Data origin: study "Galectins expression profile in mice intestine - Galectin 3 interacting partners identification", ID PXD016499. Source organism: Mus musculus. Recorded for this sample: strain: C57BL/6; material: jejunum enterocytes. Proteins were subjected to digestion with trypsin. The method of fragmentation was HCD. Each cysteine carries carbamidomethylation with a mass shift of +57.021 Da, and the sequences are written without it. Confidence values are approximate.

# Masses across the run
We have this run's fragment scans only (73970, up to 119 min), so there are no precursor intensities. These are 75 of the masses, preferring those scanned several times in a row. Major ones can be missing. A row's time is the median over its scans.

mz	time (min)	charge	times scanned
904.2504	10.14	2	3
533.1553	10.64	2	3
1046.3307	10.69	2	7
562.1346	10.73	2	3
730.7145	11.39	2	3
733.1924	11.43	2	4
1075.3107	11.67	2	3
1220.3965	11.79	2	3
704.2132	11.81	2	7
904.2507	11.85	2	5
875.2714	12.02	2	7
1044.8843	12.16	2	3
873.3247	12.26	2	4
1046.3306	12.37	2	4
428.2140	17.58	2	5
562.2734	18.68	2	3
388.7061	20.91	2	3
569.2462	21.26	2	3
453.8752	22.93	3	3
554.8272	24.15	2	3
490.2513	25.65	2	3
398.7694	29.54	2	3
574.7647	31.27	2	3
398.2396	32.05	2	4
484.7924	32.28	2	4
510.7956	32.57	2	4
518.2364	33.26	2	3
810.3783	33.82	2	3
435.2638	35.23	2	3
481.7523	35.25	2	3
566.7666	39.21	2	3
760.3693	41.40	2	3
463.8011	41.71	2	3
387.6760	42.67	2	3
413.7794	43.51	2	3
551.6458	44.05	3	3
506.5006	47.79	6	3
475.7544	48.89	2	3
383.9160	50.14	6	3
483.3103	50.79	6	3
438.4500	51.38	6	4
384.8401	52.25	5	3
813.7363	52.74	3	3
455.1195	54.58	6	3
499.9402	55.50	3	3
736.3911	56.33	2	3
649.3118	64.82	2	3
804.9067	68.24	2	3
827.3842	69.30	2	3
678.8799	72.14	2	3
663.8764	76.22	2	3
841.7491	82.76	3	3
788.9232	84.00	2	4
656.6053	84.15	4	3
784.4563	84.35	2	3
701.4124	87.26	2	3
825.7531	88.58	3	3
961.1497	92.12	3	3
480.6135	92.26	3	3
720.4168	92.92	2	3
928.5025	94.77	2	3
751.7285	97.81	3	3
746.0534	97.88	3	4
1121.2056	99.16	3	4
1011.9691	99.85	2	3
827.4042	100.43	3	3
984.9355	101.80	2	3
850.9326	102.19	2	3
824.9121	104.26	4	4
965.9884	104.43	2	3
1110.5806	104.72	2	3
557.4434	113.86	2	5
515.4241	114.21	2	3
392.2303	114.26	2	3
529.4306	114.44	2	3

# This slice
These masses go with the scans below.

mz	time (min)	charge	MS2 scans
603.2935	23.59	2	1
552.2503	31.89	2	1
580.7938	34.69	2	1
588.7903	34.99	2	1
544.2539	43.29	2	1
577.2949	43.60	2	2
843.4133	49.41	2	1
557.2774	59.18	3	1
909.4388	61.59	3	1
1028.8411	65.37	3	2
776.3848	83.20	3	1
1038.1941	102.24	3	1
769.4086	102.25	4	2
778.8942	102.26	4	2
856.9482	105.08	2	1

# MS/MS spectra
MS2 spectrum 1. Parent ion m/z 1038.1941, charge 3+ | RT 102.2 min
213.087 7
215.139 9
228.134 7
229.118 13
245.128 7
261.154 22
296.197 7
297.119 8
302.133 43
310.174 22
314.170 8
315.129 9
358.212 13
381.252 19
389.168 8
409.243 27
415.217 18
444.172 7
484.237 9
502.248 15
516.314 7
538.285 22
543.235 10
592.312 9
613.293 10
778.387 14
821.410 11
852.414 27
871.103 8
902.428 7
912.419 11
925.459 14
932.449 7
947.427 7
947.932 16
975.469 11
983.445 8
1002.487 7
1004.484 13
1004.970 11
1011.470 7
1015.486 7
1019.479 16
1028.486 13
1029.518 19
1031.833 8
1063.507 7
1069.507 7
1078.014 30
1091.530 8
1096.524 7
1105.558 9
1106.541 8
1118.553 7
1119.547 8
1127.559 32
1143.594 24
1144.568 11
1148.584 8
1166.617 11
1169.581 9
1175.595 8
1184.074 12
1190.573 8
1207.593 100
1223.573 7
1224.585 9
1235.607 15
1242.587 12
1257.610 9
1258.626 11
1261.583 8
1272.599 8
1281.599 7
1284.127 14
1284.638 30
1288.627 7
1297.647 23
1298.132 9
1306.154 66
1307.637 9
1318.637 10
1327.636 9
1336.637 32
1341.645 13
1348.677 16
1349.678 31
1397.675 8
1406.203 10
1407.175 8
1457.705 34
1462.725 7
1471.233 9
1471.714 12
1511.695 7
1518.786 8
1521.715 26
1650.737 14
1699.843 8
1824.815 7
Peak labels: 302.133 -> b3, 314.170 -> y5-NH3^2+, 358.212 -> internal PFI, 415.217 -> b4, 484.237 -> b5-H2O, 502.248 -> b5, 516.314 -> y4, 912.419 -> y16^2+, 947.932 -> y17^2+, 1004.484 -> y18^2+, 1069.507 -> y19-NH3^2+, 1078.014 -> y19^2+, 1096.524 -> y9, 1118.553 -> y20-H2O^2+, 1127.559 -> y20^2+, 1175.595 -> y21-NH3^2+, 1184.074 -> y21^2+, 1224.585 -> y10, 1257.610 -> y22^2+, 1297.647 -> y23-NH3^2+, 1306.154 -> y23^2+, 1307.637 -> y11-H2O, 1349.678 -> y24^2+, 1397.675 -> y25-NH3^2+, 1406.203 -> y25^2+
Proposed sequence: TAELSPFIVFIAPTDQGTQTEALQQLQK with a calcium ion in place of two protons (+37.947 Da); the site is not settled (40%)

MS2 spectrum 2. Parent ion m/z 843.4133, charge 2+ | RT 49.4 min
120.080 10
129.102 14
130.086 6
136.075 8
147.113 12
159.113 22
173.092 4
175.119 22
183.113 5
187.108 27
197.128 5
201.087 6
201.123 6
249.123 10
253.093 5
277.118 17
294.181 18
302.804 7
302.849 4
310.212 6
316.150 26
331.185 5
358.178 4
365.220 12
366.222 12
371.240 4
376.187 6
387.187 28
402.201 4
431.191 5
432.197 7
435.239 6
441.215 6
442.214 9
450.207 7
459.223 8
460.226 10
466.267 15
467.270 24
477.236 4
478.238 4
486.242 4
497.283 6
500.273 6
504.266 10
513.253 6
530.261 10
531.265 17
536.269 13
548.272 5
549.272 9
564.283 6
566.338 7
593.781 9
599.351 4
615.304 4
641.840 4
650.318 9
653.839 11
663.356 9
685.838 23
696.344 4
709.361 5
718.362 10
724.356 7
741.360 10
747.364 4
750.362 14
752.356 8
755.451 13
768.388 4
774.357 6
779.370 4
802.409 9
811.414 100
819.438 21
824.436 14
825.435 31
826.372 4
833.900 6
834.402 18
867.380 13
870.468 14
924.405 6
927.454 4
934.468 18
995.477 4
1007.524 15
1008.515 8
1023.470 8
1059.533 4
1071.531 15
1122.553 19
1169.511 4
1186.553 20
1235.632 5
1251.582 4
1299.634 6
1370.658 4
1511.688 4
Peak labels: 159.113 -> a2, 175.119 -> y1, 187.108 -> b2, 316.150 -> b3, 371.240 -> y3-CH4SO, 387.187 -> b4, 435.239 -> y3, 459.223 -> y8-NH3^2+, 500.273 -> b5, 504.266 -> y9-CH4SO^2+, 536.269 -> y9^2+, 564.283 -> y4, 593.781 -> y10^2+, 599.351 -> y5-CH4SO, 615.304 -> b6, 650.318 -> y11^2+, 653.839 -> y12-CH4SO^2+, 663.356 -> y5, 685.838 -> y12^2+, 718.362 -> y13-CH4SO^2+, 741.360 -> y13-H2O^2+, 750.362 -> y13^2+, 752.356 -> b7, 802.409 -> y7-NH3, 811.414 -> p-CH4SO^2+, 819.438 -> y7, 834.402 -> p-H2O^2+, 867.380 -> b8, 870.468 -> y8-CH4SO, 924.405 -> b9, 934.468 -> y8, 995.477 -> a10, 1007.524 -> y9-CH4SO, 1023.470 -> b10, 1071.531 -> y9, 1122.553 -> b11, 1169.511 -> y10-NH3, 1186.553 -> y10, 1235.632 -> y11-CH4SO, 1251.582 -> b12, 1299.634 -> y11, 1370.658 -> y12, 1511.688 -> b14
Proposed sequence: SVEALDHDGVVEM(+15.99)IR (99%)

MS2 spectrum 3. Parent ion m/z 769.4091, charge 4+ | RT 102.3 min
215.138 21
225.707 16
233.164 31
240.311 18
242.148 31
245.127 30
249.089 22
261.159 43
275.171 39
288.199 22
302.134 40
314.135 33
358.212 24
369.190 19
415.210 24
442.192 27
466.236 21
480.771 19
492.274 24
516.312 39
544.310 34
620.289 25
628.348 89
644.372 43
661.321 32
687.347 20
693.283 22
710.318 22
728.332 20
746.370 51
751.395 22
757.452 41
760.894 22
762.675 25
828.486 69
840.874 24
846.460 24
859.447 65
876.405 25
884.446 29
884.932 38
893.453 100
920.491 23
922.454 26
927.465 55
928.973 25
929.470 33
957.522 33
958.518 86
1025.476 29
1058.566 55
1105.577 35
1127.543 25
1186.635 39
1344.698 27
Peak labels: 233.164 -> internal FI-CO, 242.148 -> internal LQ, 245.127 -> internal PF, 261.159 -> internal FI, 275.171 -> y2, 302.134 -> b3, 314.135 -> internal PTD, 358.212 -> internal PFI, 415.210 -> b4, 442.192 -> internal PTDQ, 516.312 -> y4, 644.372 -> y5, 746.370 -> b7, 757.452 -> y6, 828.486 -> y7, 859.447 -> b8, 884.446 -> y16-H2O^2+, 884.932 -> y16-NH3^2+, 893.453 -> y16^2+, 928.973 -> y17^2+, 929.470 -> y17^2+ isotope, 957.522 -> y8, 958.518 -> b9, 1058.566 -> y9, 1105.577 -> b10, 1186.635 -> y10, 1344.698 -> y12
Proposed sequence: TAELSPFIVFIAPTDQGTQTEALQQLQK (99%)

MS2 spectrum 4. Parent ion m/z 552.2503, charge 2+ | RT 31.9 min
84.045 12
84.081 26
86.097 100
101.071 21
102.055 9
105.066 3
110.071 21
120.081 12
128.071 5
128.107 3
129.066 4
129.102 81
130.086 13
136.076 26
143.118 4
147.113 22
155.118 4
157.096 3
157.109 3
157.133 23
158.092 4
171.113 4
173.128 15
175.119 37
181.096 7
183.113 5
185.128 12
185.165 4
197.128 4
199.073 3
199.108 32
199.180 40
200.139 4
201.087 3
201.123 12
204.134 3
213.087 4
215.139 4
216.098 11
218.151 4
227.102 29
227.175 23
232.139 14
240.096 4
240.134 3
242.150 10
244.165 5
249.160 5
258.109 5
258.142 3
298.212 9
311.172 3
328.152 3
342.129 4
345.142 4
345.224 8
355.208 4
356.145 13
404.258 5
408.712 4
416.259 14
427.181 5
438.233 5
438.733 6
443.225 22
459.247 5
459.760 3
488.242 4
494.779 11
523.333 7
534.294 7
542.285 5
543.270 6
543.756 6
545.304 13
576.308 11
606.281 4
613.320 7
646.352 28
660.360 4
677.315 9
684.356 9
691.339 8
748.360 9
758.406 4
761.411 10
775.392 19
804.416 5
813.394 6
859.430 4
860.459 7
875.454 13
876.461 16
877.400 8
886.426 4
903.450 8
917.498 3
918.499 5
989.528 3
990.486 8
Peak labels: 84.045 -> imm. E-H2O, 102.055 -> imm. E, 110.071 -> imm. H, 120.081 -> imm. F, 128.071 -> a1, 157.109 -> y1-H2O, 158.092 -> y1-NH3, 175.119 -> y1, 199.108 -> a2, 227.102 -> b2, 328.152 -> a3, 356.145 -> b3, 427.181 -> b4, 459.247 -> y3, 542.285 -> y4-CH4SO, 606.281 -> y4, 613.320 -> y5-CH4SO, 677.315 -> y5, 684.356 -> y6-CH4SO, 748.360 -> y6, 813.394 -> y7-CH4SO, 877.400 -> y7
Proposed sequence: (+26.02)-EAEAAM(+15.99)FHR (65%)

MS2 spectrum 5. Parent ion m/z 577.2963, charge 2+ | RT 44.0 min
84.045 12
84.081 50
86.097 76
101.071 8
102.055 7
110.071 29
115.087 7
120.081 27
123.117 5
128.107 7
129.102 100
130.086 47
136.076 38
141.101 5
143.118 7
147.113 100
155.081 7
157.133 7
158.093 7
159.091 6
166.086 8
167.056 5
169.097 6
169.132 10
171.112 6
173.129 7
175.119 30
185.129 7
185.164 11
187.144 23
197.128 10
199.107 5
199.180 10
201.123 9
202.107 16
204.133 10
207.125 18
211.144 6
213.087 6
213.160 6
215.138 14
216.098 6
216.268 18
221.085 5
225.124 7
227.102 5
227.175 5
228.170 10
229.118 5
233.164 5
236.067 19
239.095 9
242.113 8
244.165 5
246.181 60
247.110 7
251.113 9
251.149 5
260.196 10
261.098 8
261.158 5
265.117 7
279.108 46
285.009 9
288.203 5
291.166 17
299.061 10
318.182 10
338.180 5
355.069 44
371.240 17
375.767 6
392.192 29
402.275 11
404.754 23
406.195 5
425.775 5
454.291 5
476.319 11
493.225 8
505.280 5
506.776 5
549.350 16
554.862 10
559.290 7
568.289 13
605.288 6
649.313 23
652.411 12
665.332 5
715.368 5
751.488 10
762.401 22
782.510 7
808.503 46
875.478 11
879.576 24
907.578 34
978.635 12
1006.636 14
Peak labels: 84.081 -> imm. K-NH3, 86.097 -> imm. L/I, 110.071 -> imm. H, 129.102 -> y1-H2O, 130.086 -> y1-NH3, 147.113 -> y1, 204.133 -> y2, 251.113 -> a2, 261.098 -> b2-H2O, 279.108 -> b2, 291.166 -> y3, 392.192 -> b3, 406.195 -> y4, 493.225 -> y5, 505.280 -> b4, 506.776 -> y10^2+, 568.289 -> p-H2O^2+, 649.313 -> y7, 762.401 -> y8, 875.478 -> y9
Proposed sequence: (+26.02)-DHLLGVSDSGK (90%)

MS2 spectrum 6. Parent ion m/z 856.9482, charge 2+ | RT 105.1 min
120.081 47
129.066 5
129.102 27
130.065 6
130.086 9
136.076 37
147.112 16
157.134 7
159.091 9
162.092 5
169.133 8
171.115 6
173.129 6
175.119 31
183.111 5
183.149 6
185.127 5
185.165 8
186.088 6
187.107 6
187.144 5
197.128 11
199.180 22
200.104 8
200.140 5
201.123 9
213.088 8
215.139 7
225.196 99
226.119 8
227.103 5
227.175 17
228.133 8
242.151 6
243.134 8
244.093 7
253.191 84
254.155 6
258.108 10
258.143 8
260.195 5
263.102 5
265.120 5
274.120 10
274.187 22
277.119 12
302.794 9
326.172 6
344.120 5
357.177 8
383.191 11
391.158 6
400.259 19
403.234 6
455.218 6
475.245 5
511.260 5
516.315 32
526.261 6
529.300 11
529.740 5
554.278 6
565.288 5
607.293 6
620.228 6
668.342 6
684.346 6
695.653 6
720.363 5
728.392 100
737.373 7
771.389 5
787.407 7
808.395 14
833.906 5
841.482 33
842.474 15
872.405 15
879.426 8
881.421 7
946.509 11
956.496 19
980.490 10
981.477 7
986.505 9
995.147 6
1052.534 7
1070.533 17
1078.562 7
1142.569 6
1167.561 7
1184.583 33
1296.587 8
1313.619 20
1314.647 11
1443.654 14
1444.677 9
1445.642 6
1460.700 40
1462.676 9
Peak labels: 120.081 -> imm. F, 175.119 -> y1, 213.088 -> internal PD, 215.139 -> internal LE-CO, 225.196 -> a2, 243.134 -> internal LE, 244.093 -> internal EN, 253.191 -> b2, 274.187 -> y2, 277.119 -> internal FE, 326.172 -> internal DIP, 344.120 -> internal NND, 391.158 -> internal FEN, 400.259 -> b3, 403.234 -> y3, 516.315 -> y4, 529.300 -> b4, 554.278 -> internal PDLEV, 728.392 -> y6, 787.407 -> y13^2+, 841.482 -> y7, 872.405 -> b7, 956.496 -> y8, 1052.534 -> y9-H2O, 1070.533 -> y9, 1167.561 -> y10-NH3, 1184.583 -> y10, 1296.587 -> y11-NH3, 1313.619 -> y11, 1443.654 -> y12-NH3, 1460.700 -> y12
Proposed sequence: (+26.02)-LLFENNDIPDLEVR (85%)

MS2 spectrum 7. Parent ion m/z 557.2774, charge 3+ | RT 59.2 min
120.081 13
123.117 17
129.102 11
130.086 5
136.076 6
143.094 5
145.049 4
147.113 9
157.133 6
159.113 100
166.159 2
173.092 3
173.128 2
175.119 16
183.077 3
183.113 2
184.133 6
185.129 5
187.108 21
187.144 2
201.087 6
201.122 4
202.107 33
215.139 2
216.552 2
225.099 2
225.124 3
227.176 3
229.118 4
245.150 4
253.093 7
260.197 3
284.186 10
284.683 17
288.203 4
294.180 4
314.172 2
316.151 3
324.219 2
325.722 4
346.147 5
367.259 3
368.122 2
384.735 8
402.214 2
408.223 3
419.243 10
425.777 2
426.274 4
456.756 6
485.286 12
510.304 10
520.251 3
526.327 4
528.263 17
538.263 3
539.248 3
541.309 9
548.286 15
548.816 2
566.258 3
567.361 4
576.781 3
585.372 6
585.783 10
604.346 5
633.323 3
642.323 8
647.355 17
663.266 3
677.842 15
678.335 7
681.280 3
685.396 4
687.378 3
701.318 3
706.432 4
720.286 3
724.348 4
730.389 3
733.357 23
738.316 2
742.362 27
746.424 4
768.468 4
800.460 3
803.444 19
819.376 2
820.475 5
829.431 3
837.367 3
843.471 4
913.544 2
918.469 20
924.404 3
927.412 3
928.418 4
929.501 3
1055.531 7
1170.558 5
Relative to scan 2, this peptide measures about 16.00 Da lighter. Shared peaks include that scan's b2, b3, b9 and y1. Shifted by that mass: scan 2's y3 to 419.243, y4 to 548.286, y5 to 647.355, y7 to 803.444, y8 to 918.469.
Peak labels: 157.133 -> internal AL-CO, 159.113 -> a2, 173.092 -> internal EA-CO, 175.119 -> y1, 183.077 -> internal EA-H2O, 185.129 -> internal AL, 187.108 -> b2, 201.087 -> internal EA, 201.122 -> internal VE-CO, 225.099 -> internal DH-CO, 229.118 -> internal VE, 253.093 -> internal DH, 288.203 -> y2, 314.172 -> internal EAL, 316.151 -> b3, 368.122 -> internal DHD, 402.214 -> y3-NH3, 419.243 -> y3, 528.263 -> y9^2+, 548.286 -> y4, 576.781 -> y10-H2O^2+, 585.783 -> y10^2+, 633.323 -> y11-H2O^2+, 642.323 -> y11^2+, 647.355 -> y5, 677.842 -> y12^2+, 733.357 -> y13-H2O^2+, 742.362 -> y13^2+, 746.424 -> y6, 803.444 -> y7, 918.469 -> y8, 924.404 -> b9, 1055.531 -> y9, 1170.558 -> y10
Proposed sequence: SVEALDHDGVVEMIR (99%)

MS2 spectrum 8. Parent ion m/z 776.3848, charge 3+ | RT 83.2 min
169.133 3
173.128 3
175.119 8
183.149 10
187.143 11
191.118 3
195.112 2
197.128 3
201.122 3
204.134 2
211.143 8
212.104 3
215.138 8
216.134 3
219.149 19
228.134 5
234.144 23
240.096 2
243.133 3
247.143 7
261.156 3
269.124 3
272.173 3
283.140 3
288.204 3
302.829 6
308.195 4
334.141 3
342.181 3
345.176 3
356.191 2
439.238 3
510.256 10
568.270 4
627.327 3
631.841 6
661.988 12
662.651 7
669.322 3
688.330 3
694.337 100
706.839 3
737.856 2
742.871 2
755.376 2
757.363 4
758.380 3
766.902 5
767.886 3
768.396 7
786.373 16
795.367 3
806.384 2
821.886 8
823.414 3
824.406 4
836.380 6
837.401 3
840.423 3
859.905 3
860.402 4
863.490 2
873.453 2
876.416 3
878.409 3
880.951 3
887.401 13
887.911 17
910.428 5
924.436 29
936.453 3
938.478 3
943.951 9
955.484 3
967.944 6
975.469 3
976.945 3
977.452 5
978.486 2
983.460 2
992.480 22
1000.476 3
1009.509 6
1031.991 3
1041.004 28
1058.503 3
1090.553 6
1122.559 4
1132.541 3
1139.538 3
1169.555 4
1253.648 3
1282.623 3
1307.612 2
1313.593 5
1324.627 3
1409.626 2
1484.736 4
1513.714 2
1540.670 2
Peak labels: 216.134 -> y2-H2O, 219.149 -> a2, 234.144 -> y2, 247.143 -> b2, 308.195 -> internal PPL, 342.181 -> internal PLM, 345.176 -> y3-H2O, 439.238 -> internal PPLM, 510.256 -> y4, 661.988 -> y17^3+, 669.322 -> internal PPLMET, 694.337 -> y18^3+, 706.839 -> y12^2+, 757.363 -> y13^2+, 821.886 -> y14^2+, 836.380 -> y7, 878.409 -> y15-H2O^2+, 887.401 -> y15^2+, 943.951 -> y16^2+, 975.469 -> y8-NH3, 983.460 -> y17-H2O^2+, 992.480 -> y8, 1031.991 -> y18-H2O^2+, 1041.004 -> y18^2+, 1090.553 -> y19^2+, 1139.538 -> y9, 1313.593 -> y11, 1513.714 -> y13
Proposed sequence: FVPPLMETVSSFRPNDFESK (99%)

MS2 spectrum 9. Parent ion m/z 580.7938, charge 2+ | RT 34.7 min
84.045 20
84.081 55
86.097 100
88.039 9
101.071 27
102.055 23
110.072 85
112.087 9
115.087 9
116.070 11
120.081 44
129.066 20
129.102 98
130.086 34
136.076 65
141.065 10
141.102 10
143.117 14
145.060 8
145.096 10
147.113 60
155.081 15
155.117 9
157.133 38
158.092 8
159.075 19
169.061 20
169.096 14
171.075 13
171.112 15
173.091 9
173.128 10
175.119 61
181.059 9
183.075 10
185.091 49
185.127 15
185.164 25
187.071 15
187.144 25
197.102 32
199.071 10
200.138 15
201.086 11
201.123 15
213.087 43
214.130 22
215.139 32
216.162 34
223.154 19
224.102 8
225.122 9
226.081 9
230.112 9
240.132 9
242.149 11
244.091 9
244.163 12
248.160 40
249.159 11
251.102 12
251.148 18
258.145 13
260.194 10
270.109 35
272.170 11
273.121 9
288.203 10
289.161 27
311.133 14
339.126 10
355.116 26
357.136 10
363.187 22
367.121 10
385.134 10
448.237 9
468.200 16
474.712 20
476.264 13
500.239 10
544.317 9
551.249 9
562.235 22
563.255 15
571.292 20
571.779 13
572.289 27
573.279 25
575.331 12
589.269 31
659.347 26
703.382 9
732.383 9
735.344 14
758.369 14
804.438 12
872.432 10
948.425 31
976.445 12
Peak labels: 84.045 -> imm. Q-NH3, 84.081 -> imm. K-NH3, 86.097 -> imm. L/I, 88.039 -> imm. D, 101.071 -> imm. Q, 129.102 -> y1-H2O, 130.086 -> y1-NH3, 147.113 -> y1, 185.091 -> a2, 213.087 -> b2, 248.160 -> y2, 270.109 -> b3, 339.126 -> b4-H2O, 357.136 -> b4, 363.187 -> y3, 476.264 -> y4, 571.779 -> p-H2O^2+, 575.331 -> y5, 804.438 -> y7
Proposed sequence: (+26.02)-ADGSTQVIDTK (85%)

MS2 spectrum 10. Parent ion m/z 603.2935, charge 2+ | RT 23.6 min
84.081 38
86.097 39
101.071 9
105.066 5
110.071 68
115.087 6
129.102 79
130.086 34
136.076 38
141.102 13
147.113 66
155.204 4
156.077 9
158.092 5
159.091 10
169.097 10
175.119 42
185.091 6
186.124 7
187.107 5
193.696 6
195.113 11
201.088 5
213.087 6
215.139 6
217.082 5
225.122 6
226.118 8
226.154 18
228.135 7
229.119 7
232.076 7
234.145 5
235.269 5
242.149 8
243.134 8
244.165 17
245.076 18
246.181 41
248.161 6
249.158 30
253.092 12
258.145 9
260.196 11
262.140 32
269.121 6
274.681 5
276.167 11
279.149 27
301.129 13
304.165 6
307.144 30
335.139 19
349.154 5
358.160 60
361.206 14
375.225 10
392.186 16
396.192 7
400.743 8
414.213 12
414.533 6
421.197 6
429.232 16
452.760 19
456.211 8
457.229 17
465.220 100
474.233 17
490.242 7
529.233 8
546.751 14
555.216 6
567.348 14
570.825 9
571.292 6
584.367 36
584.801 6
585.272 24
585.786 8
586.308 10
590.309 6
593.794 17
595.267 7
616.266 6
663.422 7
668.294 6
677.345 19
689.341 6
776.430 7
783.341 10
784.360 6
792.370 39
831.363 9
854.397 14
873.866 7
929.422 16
Peak labels: 84.081 -> imm. K-NH3, 86.097 -> imm. L/I, 110.071 -> imm. H, 129.102 -> y1-H2O, 130.086 -> y1-NH3, 136.076 -> imm. Y, 147.113 -> y1, 249.158 -> a2, 262.140 -> y2, 375.225 -> y3, 414.213 -> b3, 456.211 -> y8-H2O^2+, 465.220 -> y8^2+, 529.233 -> b4, 546.751 -> y9^2+, 590.309 -> y5, 616.266 -> b5, 677.345 -> y6, 792.370 -> y7, 831.363 -> b7, 929.422 -> y8
Proposed sequence: LYHDSTNIDK (99%)

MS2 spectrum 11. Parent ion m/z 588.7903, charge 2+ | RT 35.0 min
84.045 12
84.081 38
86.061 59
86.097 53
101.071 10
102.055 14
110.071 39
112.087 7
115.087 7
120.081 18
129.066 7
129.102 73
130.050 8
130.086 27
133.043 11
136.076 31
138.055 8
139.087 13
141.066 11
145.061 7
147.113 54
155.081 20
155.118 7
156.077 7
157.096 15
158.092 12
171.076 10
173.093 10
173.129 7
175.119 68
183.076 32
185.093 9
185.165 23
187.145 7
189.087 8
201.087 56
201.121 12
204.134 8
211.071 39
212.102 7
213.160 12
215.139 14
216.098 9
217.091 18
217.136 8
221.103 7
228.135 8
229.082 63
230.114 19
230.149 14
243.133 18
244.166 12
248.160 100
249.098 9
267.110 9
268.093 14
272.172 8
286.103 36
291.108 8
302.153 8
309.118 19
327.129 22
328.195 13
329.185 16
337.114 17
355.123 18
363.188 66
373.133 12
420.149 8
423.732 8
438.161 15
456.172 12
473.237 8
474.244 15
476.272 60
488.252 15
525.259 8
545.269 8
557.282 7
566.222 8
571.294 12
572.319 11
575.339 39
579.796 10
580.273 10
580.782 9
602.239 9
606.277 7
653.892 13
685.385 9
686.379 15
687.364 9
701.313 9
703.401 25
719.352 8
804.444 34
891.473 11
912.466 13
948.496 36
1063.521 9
Compared with scan 9, the neutral mass is about 15.99 Da heavier. Shared peaks include scan 9's y1, y2, y3, y4, y5 and y7. Moved by the same mass: that scan's b2 to 229.082, b3 to 286.103, b4 to 373.133.
Peak labels: 84.045 -> imm. Q-NH3, 84.081 -> imm. K-NH3, 86.061 -> a1, 86.097 -> imm. L/I, 101.071 -> imm. Q, 129.102 -> y1-H2O, 130.086 -> y1-NH3, 145.061 -> internal GS, 147.113 -> y1, 171.076 -> internal ST-H2O, 185.165 -> internal VI-CO, 189.087 -> internal ST, 201.087 -> a2, 211.071 -> b2-H2O, 212.102 -> internal TQ-H2O, 213.160 -> internal VI, 228.135 -> internal QV, 229.082 -> b2, 230.114 -> internal TQ, 230.149 -> y2-H2O, 248.160 -> y2, 268.093 -> b3-H2O, 286.103 -> b3, 355.123 -> b4-H2O, 363.188 -> y3, 373.133 -> b4, 456.172 -> b5-H2O, 476.272 -> y4, 575.339 -> y5, 580.273 -> p-NH3^2+, 602.239 -> b6, 685.385 -> y6-H2O, 686.379 -> y6-NH3, 701.313 -> b7, 703.401 -> y6, 804.444 -> y7, 891.473 -> y8, 948.496 -> y9, 1063.521 -> y10
Proposed sequence: (+42.01)-ADGSTQVIDTK (90%)

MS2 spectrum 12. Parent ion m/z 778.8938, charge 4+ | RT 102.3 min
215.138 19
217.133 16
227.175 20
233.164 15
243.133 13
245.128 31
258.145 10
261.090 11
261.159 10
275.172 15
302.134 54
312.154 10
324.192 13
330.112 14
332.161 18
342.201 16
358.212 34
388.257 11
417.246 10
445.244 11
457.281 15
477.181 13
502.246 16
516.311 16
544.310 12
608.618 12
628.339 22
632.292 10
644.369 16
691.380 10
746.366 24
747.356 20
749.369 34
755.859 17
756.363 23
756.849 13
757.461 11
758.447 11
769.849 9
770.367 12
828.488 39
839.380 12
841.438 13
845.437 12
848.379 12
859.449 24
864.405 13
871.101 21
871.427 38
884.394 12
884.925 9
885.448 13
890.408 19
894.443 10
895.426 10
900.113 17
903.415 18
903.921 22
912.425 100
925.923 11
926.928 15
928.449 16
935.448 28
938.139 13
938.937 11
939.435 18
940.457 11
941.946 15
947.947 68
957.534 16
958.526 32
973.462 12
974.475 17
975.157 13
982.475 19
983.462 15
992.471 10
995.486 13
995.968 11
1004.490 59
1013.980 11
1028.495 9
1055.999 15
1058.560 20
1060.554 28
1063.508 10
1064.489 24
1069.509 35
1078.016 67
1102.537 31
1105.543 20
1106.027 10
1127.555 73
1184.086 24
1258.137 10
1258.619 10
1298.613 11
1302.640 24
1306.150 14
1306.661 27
Relative to scan 3, the neutral mass is about 37.94 Da heavier. Recurring here: scan 3's b7, b8, b9, y2, y4, y5, y6 and y7. Moved by the same mass, divided by the ion's charge: scan 3's y16^2+ to 912.425, y17^2+ to 947.947.
Peak labels: 215.138 -> internal EL-CO, 217.133 -> internal PF-CO, 233.164 -> internal FI-CO, 243.133 -> internal EL, 245.128 -> internal PF, 258.145 -> y2-NH3, 261.159 -> internal FI, 275.172 -> y2, 302.134 -> b3, 332.161 -> internal SPF, 358.212 -> internal PFI, 388.257 -> y3, 445.244 -> internal LSPF, 457.281 -> internal PFIV, 502.246 -> b5, 516.311 -> y4, 644.369 -> y5, 746.366 -> b7, 747.356 -> y13-NH3^2+, 755.859 -> y13^2+, 756.363 -> y13^2+ isotope, 757.461 -> y6, 828.488 -> y7, 841.438 -> b8-H2O, 859.449 -> b8, 903.415 -> y16-H2O^2+, 903.921 -> y16-NH3^2+, 912.425 -> y16^2+, 938.937 -> y17-H2O^2+, 939.435 -> y17-NH3^2+, 947.947 -> y17^2+, 958.526 -> b9, 995.486 -> y8, 995.968 -> y18-NH3^2+, 1004.490 -> y18^2+, 1069.509 -> y19-NH3^2+, 1078.016 -> y19^2+, 1127.555 -> y20^2+, 1184.086 -> y21^2+, 1306.150 -> y23^2+, 1306.661 -> y23^2+ isotope
Proposed sequence: TAELSPFIVFIAPTDQGTQTEALQQLQK and a calcium ion in place of two protons (+37.947 Da), position not fixed by the fragments (90%)

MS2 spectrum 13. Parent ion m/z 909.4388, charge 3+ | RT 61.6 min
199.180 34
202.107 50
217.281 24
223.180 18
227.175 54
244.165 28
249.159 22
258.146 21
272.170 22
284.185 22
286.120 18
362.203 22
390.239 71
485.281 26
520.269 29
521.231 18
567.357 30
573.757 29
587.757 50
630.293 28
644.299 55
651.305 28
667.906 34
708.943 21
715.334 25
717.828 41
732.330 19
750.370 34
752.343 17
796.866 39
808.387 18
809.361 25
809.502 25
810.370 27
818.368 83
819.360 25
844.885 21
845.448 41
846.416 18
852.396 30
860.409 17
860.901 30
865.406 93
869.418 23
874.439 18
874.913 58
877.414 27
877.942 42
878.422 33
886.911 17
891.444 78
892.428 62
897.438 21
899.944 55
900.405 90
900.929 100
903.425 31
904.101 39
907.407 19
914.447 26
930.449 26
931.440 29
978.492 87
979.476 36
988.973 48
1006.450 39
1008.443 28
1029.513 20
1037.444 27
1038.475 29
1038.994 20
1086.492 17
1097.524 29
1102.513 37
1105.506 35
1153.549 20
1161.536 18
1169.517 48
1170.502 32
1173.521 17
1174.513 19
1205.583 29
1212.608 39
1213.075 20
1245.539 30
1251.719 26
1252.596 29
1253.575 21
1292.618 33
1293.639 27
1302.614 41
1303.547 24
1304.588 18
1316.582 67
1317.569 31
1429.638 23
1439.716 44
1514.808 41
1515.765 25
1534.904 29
Peak labels: 258.146 -> y2-NH3, 286.120 -> b3-H2O, 362.203 -> y3, 520.269 -> y5, 587.757 -> b10^2+, 644.299 -> b11^2+, 651.305 -> y6, 717.828 -> b12^2+, 750.370 -> y7, 752.343 -> b13-H2O^2+, 809.361 -> b14-H2O^2+, 818.368 -> b14^2+, 845.448 -> y15^2+, 865.406 -> y8, 874.913 -> b15^2+, 900.405 -> b8, 903.425 -> p-H2O^3+, 931.440 -> b16^2+, 978.492 -> y9, 988.973 -> b17^2+, 1029.513 -> b18-H2O^2+, 1037.444 -> b9, 1097.524 -> y19^2+, 1174.513 -> b10, 1439.716 -> y13
Proposed sequence: ATMTQTEHHHLFSNILDVMSASQK (99%)
Probably mixed in: ILYLFYEDM(+15.99)KENPK, 2+, precursor 909.95. Ions: 227.175 -> b2, 244.165 -> y2, 390.239 -> b3, 1006.450 -> y8, 1169.517 -> y9, 1316.582 -> y10

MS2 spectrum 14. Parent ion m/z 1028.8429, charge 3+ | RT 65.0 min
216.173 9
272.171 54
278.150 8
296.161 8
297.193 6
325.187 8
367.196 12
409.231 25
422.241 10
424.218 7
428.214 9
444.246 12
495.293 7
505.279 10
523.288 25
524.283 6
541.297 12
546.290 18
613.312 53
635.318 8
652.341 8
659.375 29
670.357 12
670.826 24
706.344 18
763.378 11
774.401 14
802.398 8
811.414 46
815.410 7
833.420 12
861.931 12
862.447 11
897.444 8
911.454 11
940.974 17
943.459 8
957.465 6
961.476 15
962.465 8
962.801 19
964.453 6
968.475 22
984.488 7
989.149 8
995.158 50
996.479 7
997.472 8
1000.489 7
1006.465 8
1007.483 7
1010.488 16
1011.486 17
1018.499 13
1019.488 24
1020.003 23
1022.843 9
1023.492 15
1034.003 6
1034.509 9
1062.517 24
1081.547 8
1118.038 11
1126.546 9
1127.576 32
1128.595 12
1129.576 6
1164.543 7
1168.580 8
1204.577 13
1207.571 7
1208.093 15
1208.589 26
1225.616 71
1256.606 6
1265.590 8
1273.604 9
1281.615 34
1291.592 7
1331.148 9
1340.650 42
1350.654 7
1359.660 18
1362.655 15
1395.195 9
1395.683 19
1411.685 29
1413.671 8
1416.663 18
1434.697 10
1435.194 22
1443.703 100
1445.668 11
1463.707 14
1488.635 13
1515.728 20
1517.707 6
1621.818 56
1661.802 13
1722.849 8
Peak labels: 428.214 -> b4, 523.288 -> b5-H2O, 541.297 -> b5, 861.931 -> y15^2+, 943.459 -> y8-H2O, 961.476 -> y8, 962.465 -> b16^2+, 1022.843 -> p-H2O^3+, 1062.517 -> y9, 1225.616 -> b21-NH3^2+, 1362.655 -> b11, 1722.849 -> y15
Proposed sequence: AENLIYWITEEFSKAQVTTIENAEER (60%)

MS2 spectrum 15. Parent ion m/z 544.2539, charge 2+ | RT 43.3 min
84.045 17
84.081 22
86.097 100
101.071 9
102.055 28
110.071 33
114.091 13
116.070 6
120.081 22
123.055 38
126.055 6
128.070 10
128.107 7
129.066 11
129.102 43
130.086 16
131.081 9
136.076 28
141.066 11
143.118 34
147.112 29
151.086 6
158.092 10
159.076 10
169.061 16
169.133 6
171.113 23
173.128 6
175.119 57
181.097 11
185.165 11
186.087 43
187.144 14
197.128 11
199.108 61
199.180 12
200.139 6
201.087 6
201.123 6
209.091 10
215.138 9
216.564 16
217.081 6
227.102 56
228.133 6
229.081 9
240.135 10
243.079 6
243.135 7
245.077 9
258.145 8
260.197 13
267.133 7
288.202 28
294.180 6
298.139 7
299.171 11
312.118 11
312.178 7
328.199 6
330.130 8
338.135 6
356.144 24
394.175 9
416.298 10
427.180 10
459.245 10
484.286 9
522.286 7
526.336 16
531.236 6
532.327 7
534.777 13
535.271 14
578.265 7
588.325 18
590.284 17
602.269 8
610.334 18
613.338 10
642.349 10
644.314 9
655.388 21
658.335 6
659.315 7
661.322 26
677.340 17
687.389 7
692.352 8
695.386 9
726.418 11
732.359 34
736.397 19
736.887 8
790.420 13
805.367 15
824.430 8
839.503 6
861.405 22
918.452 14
Peak labels: 84.045 -> imm. E-H2O, 102.055 -> imm. E, 110.071 -> imm. H, 120.081 -> imm. F, 128.070 -> a1, 158.092 -> y1-NH3, 175.119 -> y1, 199.108 -> a2, 209.091 -> b2-H2O, 227.102 -> b2, 312.178 -> y2, 338.135 -> b3-H2O, 356.144 -> b3, 427.180 -> b4, 459.245 -> y3, 590.284 -> y4, 661.322 -> y5, 732.359 -> y6, 861.405 -> y7
Proposed sequence: (+26.02)-EAEAAMFHR (75%)

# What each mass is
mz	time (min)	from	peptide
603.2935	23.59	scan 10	LYHDSTNIDK
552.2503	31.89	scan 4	(+26.02)-EAEAAM(+15.99)FHR (uncertain)
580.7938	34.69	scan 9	(+26.02)-ADGSTQVIDTK
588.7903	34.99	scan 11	(+42.01)-ADGSTQVIDTK
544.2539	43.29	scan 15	(+26.02)-EAEAAMFHR (uncertain)
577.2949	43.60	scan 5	(+26.02)-DHLLGVSDSGK
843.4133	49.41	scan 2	SVEALDHDGVVEM(+15.99)IR
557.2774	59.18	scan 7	SVEALDHDGVVEMIR
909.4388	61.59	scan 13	ATMTQTEHHHLFSNILDVMSASQK
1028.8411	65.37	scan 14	AENLIYWITEEFSKAQVTTIENAEER (uncertain)
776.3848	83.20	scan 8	FVPPLMETVSSFRPNDFESK
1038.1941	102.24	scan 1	TAELSPFIVFIAPTDQGTQTEALQQLQK with a calcium ion in place of two protons (+37.947 Da) (unlocalised) (only a guess)
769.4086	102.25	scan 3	TAELSPFIVFIAPTDQGTQTEALQQLQK
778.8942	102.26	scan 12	TAELSPFIVFIAPTDQGTQTEALQQLQK, carrying a calcium ion in place of two protons (+37.947 Da) at an undetermined site
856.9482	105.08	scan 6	(+26.02)-LLFENNDIPDLEVR